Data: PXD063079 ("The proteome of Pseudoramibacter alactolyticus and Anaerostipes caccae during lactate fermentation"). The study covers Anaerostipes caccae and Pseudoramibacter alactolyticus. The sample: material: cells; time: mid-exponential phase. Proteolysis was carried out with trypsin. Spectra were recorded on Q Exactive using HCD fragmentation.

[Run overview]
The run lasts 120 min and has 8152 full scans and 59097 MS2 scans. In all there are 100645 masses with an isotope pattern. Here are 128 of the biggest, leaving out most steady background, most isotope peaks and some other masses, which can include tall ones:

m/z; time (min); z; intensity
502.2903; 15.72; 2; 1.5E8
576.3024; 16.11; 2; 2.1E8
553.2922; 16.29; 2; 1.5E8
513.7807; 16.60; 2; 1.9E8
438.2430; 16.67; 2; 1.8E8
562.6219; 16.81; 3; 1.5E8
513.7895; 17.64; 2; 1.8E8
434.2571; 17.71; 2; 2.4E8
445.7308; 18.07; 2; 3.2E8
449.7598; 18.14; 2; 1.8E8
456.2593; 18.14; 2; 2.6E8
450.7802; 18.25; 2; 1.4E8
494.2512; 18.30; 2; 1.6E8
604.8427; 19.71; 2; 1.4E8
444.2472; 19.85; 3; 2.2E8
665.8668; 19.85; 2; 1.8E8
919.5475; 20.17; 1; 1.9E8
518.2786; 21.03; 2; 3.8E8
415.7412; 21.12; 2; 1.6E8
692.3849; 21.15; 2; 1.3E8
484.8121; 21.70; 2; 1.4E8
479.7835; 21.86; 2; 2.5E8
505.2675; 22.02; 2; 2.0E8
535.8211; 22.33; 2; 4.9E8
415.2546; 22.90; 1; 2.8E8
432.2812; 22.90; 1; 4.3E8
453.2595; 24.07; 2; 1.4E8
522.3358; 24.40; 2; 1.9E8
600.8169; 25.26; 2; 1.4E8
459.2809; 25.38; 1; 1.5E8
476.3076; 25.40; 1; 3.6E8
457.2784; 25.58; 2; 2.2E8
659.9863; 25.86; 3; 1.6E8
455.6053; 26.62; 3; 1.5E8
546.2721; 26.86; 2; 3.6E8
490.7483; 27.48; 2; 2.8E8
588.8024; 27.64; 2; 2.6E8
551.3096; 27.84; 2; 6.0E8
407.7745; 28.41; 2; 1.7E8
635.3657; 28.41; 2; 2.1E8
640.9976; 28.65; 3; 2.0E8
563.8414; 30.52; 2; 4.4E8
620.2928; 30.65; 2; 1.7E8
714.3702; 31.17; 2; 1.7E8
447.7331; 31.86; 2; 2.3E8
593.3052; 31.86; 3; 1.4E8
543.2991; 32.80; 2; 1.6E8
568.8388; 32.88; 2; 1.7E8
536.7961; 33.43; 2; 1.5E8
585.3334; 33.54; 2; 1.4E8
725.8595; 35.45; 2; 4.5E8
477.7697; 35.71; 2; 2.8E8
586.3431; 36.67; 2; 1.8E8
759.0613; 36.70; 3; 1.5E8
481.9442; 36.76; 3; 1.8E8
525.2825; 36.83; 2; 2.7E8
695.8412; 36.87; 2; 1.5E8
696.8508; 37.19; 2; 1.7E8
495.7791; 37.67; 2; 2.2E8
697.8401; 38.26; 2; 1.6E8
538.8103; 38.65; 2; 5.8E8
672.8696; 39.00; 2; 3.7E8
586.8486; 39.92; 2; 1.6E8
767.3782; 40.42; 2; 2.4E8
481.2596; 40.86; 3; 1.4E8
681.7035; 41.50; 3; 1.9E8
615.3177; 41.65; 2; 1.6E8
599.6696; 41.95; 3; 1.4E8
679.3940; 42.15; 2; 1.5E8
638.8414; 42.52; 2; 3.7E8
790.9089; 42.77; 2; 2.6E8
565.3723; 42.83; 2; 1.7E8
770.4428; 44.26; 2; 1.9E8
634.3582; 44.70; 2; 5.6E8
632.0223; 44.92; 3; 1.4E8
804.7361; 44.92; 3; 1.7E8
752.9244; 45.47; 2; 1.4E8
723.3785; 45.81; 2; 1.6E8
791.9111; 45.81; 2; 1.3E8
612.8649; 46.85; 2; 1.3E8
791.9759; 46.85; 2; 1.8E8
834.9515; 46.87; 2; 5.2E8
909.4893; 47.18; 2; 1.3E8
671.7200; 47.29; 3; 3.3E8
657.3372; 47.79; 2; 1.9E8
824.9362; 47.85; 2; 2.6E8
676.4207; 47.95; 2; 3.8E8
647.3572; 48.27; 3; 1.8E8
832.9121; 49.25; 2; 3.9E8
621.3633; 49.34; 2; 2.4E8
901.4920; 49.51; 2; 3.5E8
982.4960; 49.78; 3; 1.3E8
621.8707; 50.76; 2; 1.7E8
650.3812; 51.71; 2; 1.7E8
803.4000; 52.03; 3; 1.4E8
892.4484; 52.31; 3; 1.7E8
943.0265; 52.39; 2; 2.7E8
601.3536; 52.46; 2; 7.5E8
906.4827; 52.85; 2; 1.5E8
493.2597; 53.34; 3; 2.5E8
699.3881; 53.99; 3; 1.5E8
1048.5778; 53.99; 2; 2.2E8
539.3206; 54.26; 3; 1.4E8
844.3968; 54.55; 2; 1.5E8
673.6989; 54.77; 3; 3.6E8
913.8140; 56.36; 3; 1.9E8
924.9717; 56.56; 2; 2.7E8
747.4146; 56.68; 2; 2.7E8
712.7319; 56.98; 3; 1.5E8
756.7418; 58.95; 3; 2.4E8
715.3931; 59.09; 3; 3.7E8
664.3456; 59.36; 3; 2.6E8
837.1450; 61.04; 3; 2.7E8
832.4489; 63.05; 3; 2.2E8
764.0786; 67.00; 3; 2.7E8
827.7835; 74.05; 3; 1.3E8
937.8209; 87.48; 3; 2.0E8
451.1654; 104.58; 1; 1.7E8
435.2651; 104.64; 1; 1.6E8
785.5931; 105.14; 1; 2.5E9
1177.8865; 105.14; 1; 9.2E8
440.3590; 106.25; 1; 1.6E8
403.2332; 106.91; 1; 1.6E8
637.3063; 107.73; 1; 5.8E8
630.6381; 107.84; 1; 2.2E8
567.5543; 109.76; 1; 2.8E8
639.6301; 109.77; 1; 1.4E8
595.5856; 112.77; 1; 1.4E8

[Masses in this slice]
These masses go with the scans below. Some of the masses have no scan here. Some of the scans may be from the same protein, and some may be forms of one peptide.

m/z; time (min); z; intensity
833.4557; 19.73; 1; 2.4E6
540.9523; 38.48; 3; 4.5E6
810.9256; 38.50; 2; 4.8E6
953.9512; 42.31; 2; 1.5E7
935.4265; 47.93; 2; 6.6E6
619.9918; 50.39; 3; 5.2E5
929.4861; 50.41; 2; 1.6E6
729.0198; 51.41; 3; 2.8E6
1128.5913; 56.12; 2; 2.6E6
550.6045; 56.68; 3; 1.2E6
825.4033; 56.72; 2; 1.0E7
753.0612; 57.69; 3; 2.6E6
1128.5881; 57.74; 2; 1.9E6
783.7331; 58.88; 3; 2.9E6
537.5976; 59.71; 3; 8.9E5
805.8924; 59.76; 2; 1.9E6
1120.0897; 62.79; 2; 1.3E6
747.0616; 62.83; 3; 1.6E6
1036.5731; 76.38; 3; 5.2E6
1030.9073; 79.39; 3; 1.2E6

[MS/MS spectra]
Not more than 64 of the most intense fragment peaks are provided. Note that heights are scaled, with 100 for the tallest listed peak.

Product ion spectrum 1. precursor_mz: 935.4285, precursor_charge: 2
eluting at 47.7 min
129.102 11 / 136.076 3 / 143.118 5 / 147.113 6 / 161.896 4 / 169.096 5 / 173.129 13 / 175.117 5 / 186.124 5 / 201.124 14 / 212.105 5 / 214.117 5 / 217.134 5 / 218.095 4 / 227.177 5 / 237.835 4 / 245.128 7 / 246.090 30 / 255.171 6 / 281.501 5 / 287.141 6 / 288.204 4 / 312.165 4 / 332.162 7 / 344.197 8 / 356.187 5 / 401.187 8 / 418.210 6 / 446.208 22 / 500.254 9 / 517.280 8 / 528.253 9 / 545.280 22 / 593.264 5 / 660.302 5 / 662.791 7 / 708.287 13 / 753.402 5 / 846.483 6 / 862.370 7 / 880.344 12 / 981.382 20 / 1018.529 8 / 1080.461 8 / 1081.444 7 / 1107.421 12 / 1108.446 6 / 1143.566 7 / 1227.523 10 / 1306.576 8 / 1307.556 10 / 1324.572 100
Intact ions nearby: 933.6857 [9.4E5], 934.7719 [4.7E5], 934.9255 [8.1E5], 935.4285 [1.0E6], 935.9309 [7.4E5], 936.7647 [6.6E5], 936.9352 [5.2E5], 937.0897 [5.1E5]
Best hit: SLMNVPFVTGDDEMDAK as its M+1 isotope
How sure: near certain
Peak identities: 129.102: y1-H2O, 147.113: y1, 173.129: a2, 186.124: int NV-CO, 201.124: b2, 214.117: int NV, 217.134: int PF-CO, 218.095: int MN-CO, 245.128: int PF, 246.090: int MN, 332.162: b3, 344.197: int VPF, 418.210: a4, 446.208: b4, 517.280: a5, 528.253: b5-NH3, 545.280: b5, 593.264: y5, 662.791: y12 2+, 708.287: y6, 880.344: y8, 981.382: y9, 1080.461: y10, 1227.523: y11, 1306.576: y12-H2O, 1307.556: y12-NH3, 1324.572: y12

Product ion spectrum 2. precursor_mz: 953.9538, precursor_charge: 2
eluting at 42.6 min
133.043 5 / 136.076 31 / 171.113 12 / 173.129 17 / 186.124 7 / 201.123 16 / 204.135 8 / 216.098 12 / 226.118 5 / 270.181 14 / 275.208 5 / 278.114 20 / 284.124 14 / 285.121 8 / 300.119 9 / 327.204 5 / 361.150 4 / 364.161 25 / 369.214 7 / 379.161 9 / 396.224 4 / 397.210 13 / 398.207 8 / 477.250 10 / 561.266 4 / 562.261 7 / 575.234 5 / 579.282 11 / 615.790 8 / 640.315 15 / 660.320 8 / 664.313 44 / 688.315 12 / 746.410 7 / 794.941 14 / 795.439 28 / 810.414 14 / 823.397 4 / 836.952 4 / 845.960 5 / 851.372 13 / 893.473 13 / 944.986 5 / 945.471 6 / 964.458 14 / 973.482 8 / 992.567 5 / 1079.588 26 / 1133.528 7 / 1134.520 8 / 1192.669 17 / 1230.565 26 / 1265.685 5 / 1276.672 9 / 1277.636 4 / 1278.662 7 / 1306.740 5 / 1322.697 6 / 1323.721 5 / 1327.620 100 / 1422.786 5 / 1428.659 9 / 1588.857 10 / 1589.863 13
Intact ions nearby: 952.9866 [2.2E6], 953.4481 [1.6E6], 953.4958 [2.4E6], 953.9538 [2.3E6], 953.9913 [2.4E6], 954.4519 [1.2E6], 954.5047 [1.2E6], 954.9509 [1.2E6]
Best hit: SLYNTPPC[Carbamidomethyl]YGIYIC[Carbamidomethyl]GK as its M+1 isotope
How sure: near certain
Peak identities: 133.043: C(cam) immonium, 136.076: Y immonium, 171.113: int GI, 173.129: a2, 186.124: y2-H2O, 201.123: b2, 204.135: y2, 216.098: int NT, 278.114: int YN, 361.150: int YNT-H2O, 364.161: y3, 379.161: int YNT, 477.250: y4, 561.266: b5-H2O, 579.282: b5, 615.790: y10 2+, 640.315: y5, 664.313: y11 2+, 688.315: int PPC[Carbamidomethyl]YGI, 810.414: y7, 973.482: y8, 1133.528: y9, 1230.565: y10, 1327.620: y11, 1428.659: y12

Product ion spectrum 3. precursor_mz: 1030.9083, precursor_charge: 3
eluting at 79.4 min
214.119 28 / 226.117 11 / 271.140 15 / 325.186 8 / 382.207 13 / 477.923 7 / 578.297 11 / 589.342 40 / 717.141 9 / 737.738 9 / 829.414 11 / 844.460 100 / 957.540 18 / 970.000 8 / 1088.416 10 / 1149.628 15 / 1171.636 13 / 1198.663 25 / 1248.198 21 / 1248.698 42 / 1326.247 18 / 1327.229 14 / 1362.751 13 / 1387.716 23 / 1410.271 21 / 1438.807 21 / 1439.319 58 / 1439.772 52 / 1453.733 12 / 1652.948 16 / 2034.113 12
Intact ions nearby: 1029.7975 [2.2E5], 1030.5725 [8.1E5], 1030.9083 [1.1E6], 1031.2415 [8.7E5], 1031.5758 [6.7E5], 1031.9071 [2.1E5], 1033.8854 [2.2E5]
Best hit: NVGPAGVVVAVIREDLITDDVLPGTPTMLK as its M+1 isotope
How sure: very likely
Peak identities: 214.119: b2, 226.117: int GPA, 271.140: b3, 325.186: int VGPA, 578.297: b7-NH3, 589.342: y5, 844.460: y8, 957.540: y9, 1171.636: y11, 1198.663: y22 2+, 1248.198: y23 2+, 1248.698: y23 2+ isotope, 1326.247: y25 2+, 1387.716: y13, 1410.271: y27 2+, 1438.807: y28 2+, 1439.319: y28 2+ isotope, 2034.113: b20

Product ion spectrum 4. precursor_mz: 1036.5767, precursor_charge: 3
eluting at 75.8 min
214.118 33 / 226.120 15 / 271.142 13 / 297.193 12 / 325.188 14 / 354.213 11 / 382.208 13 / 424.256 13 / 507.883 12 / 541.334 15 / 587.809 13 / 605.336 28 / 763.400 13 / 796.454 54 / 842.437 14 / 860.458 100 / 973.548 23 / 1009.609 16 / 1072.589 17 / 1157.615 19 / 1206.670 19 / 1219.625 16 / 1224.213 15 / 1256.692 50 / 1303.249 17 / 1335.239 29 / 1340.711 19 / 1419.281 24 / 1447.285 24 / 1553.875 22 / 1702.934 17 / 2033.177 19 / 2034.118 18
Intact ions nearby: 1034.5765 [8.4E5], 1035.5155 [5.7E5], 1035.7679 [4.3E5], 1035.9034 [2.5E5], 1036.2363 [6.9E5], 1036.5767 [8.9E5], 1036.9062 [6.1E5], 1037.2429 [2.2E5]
Best hit: NVGPAGVVVAVIREDLITDDVLPGTPTM[Oxidation]LK as its M+2 isotope
How sure: likely
Not ruled out: NVGPAGVVVAVIREDLITDDVLPGTP[Oxidation]TMLK as its M+2 isotope [long shot]
Localization is not certain.
Peak identities under the best match: 214.118: b2, 226.120: int GPA, 271.142: b3, 325.188: int VGPA, 382.208: y7 2+, 424.256: int PAGVV, 541.334: y5-CH4SO, 605.336: y5, 763.400: y7, 842.437: y8-H2O, 860.458: y8, 973.548: y9, 1072.589: y10, 1206.670: y22 2+, 2034.118: b20

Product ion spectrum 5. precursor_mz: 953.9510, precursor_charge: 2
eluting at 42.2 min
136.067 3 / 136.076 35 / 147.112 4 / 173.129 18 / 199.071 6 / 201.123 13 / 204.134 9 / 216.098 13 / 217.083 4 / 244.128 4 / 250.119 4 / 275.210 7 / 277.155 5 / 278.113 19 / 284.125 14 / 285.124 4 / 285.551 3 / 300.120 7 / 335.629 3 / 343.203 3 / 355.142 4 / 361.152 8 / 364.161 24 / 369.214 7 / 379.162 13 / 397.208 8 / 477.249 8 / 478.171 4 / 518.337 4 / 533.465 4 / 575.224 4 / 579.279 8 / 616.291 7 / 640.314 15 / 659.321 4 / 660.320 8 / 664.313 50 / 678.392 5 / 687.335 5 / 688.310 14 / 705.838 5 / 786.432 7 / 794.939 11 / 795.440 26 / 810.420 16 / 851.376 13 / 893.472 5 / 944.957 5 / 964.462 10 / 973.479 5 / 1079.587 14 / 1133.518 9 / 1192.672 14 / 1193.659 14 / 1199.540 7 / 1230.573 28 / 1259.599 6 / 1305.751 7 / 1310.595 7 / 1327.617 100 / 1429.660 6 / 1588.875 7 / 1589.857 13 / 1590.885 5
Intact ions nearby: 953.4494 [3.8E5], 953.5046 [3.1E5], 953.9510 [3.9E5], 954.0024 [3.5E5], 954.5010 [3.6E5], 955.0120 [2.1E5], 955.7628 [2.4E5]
Best hit: SLYNTPPC[Carbamidomethyl]YGIYIC[Carbamidomethyl]GK as its M+1 isotope
How sure: near certain
Peak identities: 136.076: Y immonium, 147.112: y1, 173.129: a2, 201.123: b2, 204.134: y2, 216.098: int NT, 250.119: int YN-CO, 277.155: int LY, 278.113: int YN, 355.142: int PPC[Carbamidomethyl], 361.152: int YNT-H2O, 364.161: y3, 379.162: int YNT, 477.249: y4, 575.224: int PPC[Carbamidomethyl]YG, 579.279: b5, 640.314: y5, 664.313: y11 2+, 688.310: int PPC[Carbamidomethyl]YGI, 705.838: y12-H2O 2+, 810.420: y7, 973.479: y8, 1133.518: y9, 1230.573: y10, 1310.595: y11-NH3, 1327.617: y11, 1429.660: b12

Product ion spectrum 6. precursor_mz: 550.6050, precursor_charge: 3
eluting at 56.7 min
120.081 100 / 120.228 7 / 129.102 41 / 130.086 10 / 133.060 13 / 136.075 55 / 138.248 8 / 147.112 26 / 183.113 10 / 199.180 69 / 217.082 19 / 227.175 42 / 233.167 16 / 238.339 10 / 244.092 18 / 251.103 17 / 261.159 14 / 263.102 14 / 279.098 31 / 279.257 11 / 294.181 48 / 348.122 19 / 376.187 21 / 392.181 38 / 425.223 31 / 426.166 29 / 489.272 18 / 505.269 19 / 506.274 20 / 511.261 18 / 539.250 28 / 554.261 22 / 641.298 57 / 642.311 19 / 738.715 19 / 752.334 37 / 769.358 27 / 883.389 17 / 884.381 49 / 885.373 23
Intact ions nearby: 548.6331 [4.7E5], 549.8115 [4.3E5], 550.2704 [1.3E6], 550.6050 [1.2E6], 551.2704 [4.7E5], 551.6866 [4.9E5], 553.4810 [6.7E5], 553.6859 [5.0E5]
Best hit: ILYDFLDQSEMFK as its M+1 isotope
How sure: near certain
Peak identities: 120.081: F immonium, 129.102: y1-H2O, 130.086: y1-NH3, 136.075: Y immonium, 147.112: y1, 199.180: a2, 217.082: int SE, 227.175: b2, 233.167: int FL-CO, 244.092: int DQ, 251.103: int YD-CO, 261.159: int FL, 263.102: int DF, 279.098: int YD, 294.181: y2, 348.122: int SEM, 376.187: int DFL, 392.181: int LYD, 425.223: y3, 426.166: int YDF, 505.269: b4, 506.274: b4 isotope, 539.250: int LYDF, 554.261: y4, 641.298: y5, 752.334: y6-NH3, 769.358: y6, 884.381: y7

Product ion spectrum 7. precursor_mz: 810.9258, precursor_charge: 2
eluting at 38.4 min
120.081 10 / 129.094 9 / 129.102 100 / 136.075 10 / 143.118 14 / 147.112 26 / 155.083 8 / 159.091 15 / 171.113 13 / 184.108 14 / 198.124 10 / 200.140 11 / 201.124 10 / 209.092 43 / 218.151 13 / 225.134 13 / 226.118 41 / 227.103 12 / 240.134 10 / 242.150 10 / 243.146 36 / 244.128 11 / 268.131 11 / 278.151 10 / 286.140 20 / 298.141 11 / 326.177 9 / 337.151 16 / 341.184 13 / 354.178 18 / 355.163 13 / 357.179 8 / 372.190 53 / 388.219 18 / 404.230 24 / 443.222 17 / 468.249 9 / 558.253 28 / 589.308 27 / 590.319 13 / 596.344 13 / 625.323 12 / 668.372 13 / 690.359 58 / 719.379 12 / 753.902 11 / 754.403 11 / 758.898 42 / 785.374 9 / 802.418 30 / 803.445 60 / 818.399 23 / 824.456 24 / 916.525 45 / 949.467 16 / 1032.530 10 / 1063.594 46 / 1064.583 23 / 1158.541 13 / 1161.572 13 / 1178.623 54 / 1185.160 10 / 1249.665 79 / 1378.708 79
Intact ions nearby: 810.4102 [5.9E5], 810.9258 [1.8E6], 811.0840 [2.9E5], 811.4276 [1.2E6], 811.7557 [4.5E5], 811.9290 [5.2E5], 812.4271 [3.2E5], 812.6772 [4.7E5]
Best hit: NKEADFIITGQWAK
How sure: near certain
Peak identities: 120.081: F immonium, 129.102: y1-H2O, 147.112: y1, 159.091: W immonium, 200.140: y2-H2O, 201.124: y2-NH3, 218.151: y2, 225.134: b2-H2O, 226.118: b2-NH3, 243.146: b2, 354.178: b3-H2O, 355.163: b3-NH3, 372.190: b3, 404.230: y3, 443.222: b4, 558.253: b5, 589.308: y5, 625.323: y11 2+, 690.359: y6, 753.902: y13 2+, 754.403: y13 2+ isotope, 802.418: precursor-NH3 2+, 803.445: y7, 818.399: b7, 916.525: y8, 1032.530: b9, 1063.594: y9, 1161.572: y10-NH3, 1178.623: y10, 1249.665: y11, 1378.708: y12

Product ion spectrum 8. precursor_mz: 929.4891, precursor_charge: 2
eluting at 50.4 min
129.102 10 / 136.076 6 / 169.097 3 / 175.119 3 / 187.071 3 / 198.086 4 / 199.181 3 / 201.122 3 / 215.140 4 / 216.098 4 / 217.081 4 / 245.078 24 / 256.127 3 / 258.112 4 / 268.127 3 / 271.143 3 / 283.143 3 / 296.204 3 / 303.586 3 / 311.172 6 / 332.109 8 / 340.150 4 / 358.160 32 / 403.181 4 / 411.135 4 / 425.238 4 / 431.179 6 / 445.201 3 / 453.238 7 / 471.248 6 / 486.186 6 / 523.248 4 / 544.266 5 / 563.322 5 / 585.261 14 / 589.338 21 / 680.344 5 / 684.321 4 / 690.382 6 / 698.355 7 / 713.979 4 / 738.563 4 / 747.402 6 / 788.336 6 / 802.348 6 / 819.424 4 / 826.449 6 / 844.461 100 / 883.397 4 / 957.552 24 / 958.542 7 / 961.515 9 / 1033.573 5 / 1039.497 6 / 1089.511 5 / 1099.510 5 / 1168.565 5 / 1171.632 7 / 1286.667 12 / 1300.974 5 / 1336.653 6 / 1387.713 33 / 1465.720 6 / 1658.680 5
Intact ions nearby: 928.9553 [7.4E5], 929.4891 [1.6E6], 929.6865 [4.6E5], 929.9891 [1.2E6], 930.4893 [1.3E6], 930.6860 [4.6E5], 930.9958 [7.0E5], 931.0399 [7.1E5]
Best hit: EDLITDDVLPGTPTMLK
How sure: very likely
Peak identities: 129.102: y1-H2O, 215.140: int IT, 217.081: a2, 245.078: b2, 256.127: int PGT, 332.109: int TDD, 340.150: b3-H2O, 358.160: b3, 425.238: int DVLP, 431.179: int TDDV, 453.238: b4-H2O, 471.248: b4, 589.338: y5, 690.382: y6, 747.402: y7, 802.348: b7, 826.449: y8-H2O, 844.461: y8, 883.397: b8-H2O, 957.552: y9, 1168.565: b11, 1171.632: y11, 1286.667: y12, 1387.713: y13

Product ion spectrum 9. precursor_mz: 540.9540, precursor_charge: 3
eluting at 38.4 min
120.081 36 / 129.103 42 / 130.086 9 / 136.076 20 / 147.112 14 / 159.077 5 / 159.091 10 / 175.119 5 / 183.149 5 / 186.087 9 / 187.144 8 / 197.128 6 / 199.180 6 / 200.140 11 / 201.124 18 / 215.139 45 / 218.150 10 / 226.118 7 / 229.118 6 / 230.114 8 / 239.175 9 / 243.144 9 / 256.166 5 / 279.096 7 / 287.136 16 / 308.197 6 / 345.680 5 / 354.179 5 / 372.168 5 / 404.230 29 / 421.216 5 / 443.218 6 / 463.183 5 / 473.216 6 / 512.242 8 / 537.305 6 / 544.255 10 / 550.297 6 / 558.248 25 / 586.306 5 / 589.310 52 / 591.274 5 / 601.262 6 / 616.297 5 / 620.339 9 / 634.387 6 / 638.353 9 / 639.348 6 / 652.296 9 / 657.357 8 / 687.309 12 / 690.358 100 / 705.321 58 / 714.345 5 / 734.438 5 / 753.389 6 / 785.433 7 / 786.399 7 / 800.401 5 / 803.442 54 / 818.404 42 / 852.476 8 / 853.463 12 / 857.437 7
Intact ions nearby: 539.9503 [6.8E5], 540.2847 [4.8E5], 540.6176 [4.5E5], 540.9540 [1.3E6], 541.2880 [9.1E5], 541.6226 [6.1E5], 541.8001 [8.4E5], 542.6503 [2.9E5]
The same neutral mass as scan 7, in a different charge state and at about the same time. Shared peaks include scan 7's b5, b7, y1, y2, y3, y5, y6 and y7.
Best hit: NKEADFIITGQWAK
How sure: near certain
Peak identities: 120.081: F immonium, 129.103: y1-H2O, 130.086: y1-NH3, 147.112: y1, 159.077: int TG, 159.091: W immonium, 186.087: int GQ, 187.144: int IT-CO, 197.128: int IT-H2O, 200.140: y2-H2O, 201.124: y2-NH3, 215.139: int IT, 218.150: y2, 226.118: b2-NH3, 243.144: b2, 287.136: int TGQ, 345.680: y6 2+, 354.179: b3-H2O, 372.168: int GQW, 404.230: y3, 443.218: b4, 463.183: int EADF, 473.216: int TGQW, 558.248: b5, 589.310: y5, 687.309: b6-H2O, 690.358: y6, 705.321: b6, 785.433: y7-H2O, 800.401: b7-H2O, 803.442: y7, 818.404: b7

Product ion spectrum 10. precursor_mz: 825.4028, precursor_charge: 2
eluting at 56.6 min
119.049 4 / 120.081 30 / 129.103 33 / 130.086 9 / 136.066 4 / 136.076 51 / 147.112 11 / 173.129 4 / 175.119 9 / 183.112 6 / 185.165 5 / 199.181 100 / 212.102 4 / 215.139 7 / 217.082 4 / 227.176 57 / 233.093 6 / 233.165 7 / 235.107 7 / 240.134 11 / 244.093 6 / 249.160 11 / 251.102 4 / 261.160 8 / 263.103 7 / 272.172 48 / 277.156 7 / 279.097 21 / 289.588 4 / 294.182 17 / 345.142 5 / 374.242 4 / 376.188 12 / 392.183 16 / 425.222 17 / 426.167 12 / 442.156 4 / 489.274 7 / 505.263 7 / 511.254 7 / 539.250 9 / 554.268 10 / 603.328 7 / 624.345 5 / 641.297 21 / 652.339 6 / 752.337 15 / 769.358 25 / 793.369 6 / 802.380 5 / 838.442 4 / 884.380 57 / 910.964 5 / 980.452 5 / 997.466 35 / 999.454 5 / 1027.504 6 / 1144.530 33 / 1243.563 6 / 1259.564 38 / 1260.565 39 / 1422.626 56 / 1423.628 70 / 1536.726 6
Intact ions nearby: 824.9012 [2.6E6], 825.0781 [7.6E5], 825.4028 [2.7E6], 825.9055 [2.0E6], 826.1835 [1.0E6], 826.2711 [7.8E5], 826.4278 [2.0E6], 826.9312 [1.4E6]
Best hit: ILYDFLDQSEMFK as its M+1 isotope
How sure: near certain
Peak identities: 120.081: F immonium, 129.103: y1-H2O, 130.086: y1-NH3, 136.076: Y immonium, 147.112: y1, 199.181: a2, 217.082: int SE, 227.176: b2, 233.165: int FL-CO, 235.107: int DF-CO, 244.093: int DQ, 251.102: int YD-CO, 261.160: int FL, 263.103: int DF, 277.156: y2-NH3, 279.097: int YD, 294.182: y2, 345.142: int QSE, 376.188: int DFL, 392.183: int LYD, 425.222: y3, 426.167: int YDF, 505.263: b4, 539.250: int LYDF, 554.268: y4, 641.297: y5, 652.339: b5, 752.337: y6-NH3, 769.358: y6, 884.380: y7, 980.452: y8-NH3, 997.466: y8, 1144.530: y9, 1259.564: y10, 1260.565: y10 isotope, 1422.626: y11, 1423.628: y11 isotope

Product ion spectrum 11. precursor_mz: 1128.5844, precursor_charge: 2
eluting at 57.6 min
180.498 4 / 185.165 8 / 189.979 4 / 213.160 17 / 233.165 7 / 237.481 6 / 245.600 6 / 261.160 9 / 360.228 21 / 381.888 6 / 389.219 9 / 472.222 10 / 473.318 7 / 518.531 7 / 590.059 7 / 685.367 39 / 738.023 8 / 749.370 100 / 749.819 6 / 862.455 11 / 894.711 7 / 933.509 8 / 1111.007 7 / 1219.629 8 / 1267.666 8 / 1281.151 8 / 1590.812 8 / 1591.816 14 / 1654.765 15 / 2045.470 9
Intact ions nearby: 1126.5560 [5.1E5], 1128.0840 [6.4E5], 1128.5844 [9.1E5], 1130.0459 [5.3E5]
Best hit: VLFLQGGASSQFSAIPMNLM[Oxidation]K as its M+1 isotope
How sure: toss-up
Not ruled out: VLFLQGGASSQFSAIPM[Oxidation]NLMK as its M+1 isotope [toss-up]
Localization is not certain.
Peak identities under the best match: 185.165: a2, 213.160: b2, 233.165: int LF-CO, 261.160: int LF, 360.228: b3, 389.219: int FLQ, 473.318: b4, 685.367: y6-CH4SO, 749.370: y6, 862.455: y7

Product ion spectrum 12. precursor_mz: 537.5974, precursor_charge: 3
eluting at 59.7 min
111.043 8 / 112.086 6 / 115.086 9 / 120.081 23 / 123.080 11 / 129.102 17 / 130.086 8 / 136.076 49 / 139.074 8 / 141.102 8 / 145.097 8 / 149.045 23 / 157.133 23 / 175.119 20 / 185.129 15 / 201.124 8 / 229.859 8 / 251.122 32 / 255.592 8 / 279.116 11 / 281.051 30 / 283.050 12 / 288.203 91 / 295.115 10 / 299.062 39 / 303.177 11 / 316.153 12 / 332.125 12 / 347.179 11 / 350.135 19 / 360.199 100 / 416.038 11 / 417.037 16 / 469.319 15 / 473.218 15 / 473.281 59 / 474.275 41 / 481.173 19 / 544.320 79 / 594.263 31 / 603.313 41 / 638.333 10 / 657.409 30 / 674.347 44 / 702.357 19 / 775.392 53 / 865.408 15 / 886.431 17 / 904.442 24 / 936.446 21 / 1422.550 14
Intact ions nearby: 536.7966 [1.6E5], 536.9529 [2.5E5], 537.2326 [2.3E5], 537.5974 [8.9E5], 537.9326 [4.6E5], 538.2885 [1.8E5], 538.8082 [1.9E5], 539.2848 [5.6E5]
Best hit: MFSDIIETAEADLR
How sure: near certain
Peak identities: 112.086: R-NH3 immonium, 120.081: F immonium, 175.119: y1, 251.122: a2, 279.116: b2, 288.203: y2, 316.153: int SDI, 332.125: int FSD-H2O, 350.135: int FSD, 474.275: y4, 481.173: b4, 594.263: b5, 603.313: y5, 674.347: y6, 775.392: y7, 886.431: y8-H2O, 904.442: y8

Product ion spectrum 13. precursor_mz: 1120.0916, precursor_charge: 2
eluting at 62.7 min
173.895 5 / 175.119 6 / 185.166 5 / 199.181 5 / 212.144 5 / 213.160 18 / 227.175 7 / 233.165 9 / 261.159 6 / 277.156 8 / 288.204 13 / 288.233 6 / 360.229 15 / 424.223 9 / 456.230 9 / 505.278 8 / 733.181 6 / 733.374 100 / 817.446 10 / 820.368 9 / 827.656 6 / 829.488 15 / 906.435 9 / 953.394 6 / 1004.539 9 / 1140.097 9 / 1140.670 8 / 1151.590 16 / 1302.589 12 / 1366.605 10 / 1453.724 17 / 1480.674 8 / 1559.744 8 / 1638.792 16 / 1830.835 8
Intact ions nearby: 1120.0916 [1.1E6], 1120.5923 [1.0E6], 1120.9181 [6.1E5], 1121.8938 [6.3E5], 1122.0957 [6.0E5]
Best hit: VLFLQGGASSQFSAIPMNLMK
How sure: very likely
Peak identities: 185.166: a2, 213.160: b2, 233.165: int LF-CO, 261.159: int LF, 360.229: b3, 456.230: int IPMN, 505.278: y4, 733.374: y6, 1004.539: y9, 1151.590: y10, 1453.724: y13, 1638.792: y16

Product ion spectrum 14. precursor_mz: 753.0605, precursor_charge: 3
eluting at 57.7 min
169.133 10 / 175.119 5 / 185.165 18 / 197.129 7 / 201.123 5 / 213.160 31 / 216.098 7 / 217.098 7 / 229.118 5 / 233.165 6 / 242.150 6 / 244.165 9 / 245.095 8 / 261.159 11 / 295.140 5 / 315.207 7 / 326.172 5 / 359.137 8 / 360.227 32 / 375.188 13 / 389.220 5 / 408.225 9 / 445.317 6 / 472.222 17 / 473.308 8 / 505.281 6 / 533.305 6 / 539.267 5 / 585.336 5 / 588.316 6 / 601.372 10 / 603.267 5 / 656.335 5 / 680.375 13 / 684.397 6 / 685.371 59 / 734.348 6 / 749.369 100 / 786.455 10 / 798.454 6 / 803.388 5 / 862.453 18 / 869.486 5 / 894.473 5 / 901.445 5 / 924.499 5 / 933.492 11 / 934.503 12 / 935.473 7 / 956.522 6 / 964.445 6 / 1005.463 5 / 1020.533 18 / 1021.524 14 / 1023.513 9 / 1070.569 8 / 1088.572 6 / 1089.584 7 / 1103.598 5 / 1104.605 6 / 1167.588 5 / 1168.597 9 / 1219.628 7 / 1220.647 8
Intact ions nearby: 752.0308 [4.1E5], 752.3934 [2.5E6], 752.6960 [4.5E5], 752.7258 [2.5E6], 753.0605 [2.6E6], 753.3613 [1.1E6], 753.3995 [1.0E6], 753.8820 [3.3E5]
Best hit: VLFLQGGASSQFSAIPM[Oxidation]NLMK as its M+2 isotope
How sure: very likely
Not ruled out: VLFLQGGASSQFSAIPMNLM[Oxidation]K as its M+2 isotope [long shot]; VLFLQGGASSQFSAIP[Oxidation]MNLMK as its M+2 isotope [long shot]
Localization is not certain.
Peak identities under the best match: 185.165: a2, 213.160: b2, 216.098: int SQ, 233.165: int LF-CO, 242.150: int LQ, 245.095: int PM[Oxidation], 261.159: int LF, 359.137: int PM[Oxidation]N, 360.227: b3, 375.188: y6 2+, 389.220: int FLQ, 445.317: a4, 472.222: int IPM[Oxidation]N, 473.308: b4, 505.281: y4, 588.316: y5-CH4SO, 601.372: b5, 603.267: int PM[Oxidation]NLM, 685.371: y6-CH4SO, 749.369: y6, 786.455: b8, 798.454: y7-CH4SO, 862.453: y7, 869.486: y8-CH4SO, 933.492: y8, 934.503: y8 isotope, 956.522: y9-CH4SO, 1070.569: b11-H2O, 1088.572: b11, 1089.584: b11 isotope, 1103.598: y10-CH4SO, 1104.605: y10-CH4SO isotope, 1167.588: y10, 1168.597: y10 isotope

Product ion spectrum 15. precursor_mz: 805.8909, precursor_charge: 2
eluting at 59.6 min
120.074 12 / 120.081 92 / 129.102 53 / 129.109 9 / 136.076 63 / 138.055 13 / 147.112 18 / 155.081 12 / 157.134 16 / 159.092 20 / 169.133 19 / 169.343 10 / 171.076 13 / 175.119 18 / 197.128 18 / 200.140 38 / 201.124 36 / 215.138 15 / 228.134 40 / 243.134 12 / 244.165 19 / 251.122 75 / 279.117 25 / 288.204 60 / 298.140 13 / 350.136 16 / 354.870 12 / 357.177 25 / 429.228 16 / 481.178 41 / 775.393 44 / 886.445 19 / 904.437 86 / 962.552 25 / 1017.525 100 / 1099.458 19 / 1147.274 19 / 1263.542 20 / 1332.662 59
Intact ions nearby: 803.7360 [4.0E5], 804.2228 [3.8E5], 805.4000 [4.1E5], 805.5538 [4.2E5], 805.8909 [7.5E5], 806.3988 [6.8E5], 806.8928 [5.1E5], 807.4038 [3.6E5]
The same neutral mass as scan 12, at another charge and at about the same time. The peaks in common include scan 12's b2, b4, y1, y2, y7 and y8.
Best hit: MFSDIIETAEADLR
How sure: near certain
Peak identities: 120.081: F immonium, 175.119: y1, 215.138: int IE-CO, 243.134: int IE, 251.122: a2, 279.117: b2, 288.204: y2, 350.136: int FSD, 481.178: b4, 775.393: y7, 904.437: y8, 1017.525: y9, 1332.662: y12

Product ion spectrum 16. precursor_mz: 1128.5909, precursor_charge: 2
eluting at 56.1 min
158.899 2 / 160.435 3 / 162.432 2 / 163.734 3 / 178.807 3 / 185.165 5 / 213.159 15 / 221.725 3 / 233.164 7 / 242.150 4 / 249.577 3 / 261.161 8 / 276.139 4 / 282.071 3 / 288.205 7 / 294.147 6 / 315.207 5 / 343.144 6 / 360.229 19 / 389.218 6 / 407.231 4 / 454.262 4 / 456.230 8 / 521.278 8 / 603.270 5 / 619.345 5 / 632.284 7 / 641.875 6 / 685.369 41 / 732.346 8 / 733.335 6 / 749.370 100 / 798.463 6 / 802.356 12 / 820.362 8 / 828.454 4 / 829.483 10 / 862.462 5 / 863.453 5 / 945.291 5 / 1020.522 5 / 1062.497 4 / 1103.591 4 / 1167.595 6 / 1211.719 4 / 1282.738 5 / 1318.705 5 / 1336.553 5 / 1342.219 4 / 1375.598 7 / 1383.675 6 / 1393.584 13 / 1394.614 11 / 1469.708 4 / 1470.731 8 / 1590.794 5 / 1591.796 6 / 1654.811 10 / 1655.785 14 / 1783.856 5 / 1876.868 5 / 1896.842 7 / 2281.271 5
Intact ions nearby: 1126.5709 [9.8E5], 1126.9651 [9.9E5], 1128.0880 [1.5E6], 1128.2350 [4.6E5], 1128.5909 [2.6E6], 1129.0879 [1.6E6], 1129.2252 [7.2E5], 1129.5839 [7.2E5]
Best hit: VLFLQGGASSQFSAIPMNLM[Oxidation]K as its M+1 isotope
How sure: very likely
Not ruled out: VLFLQGGASSQ[Deamidated]FSAIPMNLM[Oxidation]K [long shot]
Either deamidation, or the instrument picked a heavier isotope.
Peak identities under the best match: 185.165: a2, 213.159: b2, 276.139: y2-H2O, 294.147: y2, 343.144: int PMN, 360.229: b3, 389.218: int FLQ, 407.231: y3, 456.230: int IPMN, 521.278: y4, 685.369: y6-CH4SO, 732.346: y6-NH3, 749.370: y6, 862.462: y7, 1020.522: y9, 1103.591: y10-CH4SO, 1167.595: y10, 1469.708: y13, 1590.794: y16-CH4SO, 1591.796: y16-CH4SO isotope, 1654.811: y16

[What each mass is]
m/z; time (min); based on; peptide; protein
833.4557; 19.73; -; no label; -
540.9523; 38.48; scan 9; NKEADFIITGQWAK; serC
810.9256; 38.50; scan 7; NKEADFIITGQWAK; serC
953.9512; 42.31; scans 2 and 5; SLYNTPPC[Carbamidomethyl]YGIYIC[Carbamidomethyl]GK as its M+1 isotope; serC
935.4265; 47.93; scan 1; SLMNVPFVTGDDEMDAK as its M+1 isotope; serC
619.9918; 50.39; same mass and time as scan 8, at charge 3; EDLITDDVLPGTPTMLK; serC
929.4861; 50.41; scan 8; EDLITDDVLPGTPTMLK; serC
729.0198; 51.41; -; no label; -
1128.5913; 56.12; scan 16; VLFLQGGASSQFSAIPMNLM[Oxidation]K as its M+1 isotope; serC
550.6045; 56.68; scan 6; ILYDFLDQSEMFK as its M+1 isotope; serC
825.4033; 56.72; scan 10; ILYDFLDQSEMFK as its M+1 isotope; serC
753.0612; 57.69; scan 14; VLFLQGGASSQFSAIPM[Oxidation]NLMK as its M+2 isotope (site uncertain); serC
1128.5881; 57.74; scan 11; VLFLQGGASSQFSAIPMNLM[Oxidation]K as its M+1 isotope (site uncertain); serC
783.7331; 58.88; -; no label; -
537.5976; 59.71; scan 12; MFSDIIETAEADLR; serC
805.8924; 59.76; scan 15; MFSDIIETAEADLR; serC
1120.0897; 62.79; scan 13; VLFLQGGASSQFSAIPMNLMK; serC
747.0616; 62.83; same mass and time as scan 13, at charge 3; VLFLQGGASSQFSAIPMNLMK; serC
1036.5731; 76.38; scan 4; NVGPAGVVVAVIREDLITDDVLPGTPTM[Oxidation]LK as its M+2 isotope (site uncertain); serC
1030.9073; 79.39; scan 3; NVGPAGVVVAVIREDLITDDVLPGTPTMLK as its M+1 isotope; serC

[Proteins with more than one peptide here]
- Scans 1, 2, 3, 4, 5, 6, 7, 8, 9, 10, 11, 12, 13, 14, 15 and 16: 8 peptides of Phosphoserine aminotransferase (serC, B0MCE5, Anaerostipes caccae). These scans cover residues 47-60, 71-105, 198-227, 236-251, 275-287 and 296-312 of its 362 residues.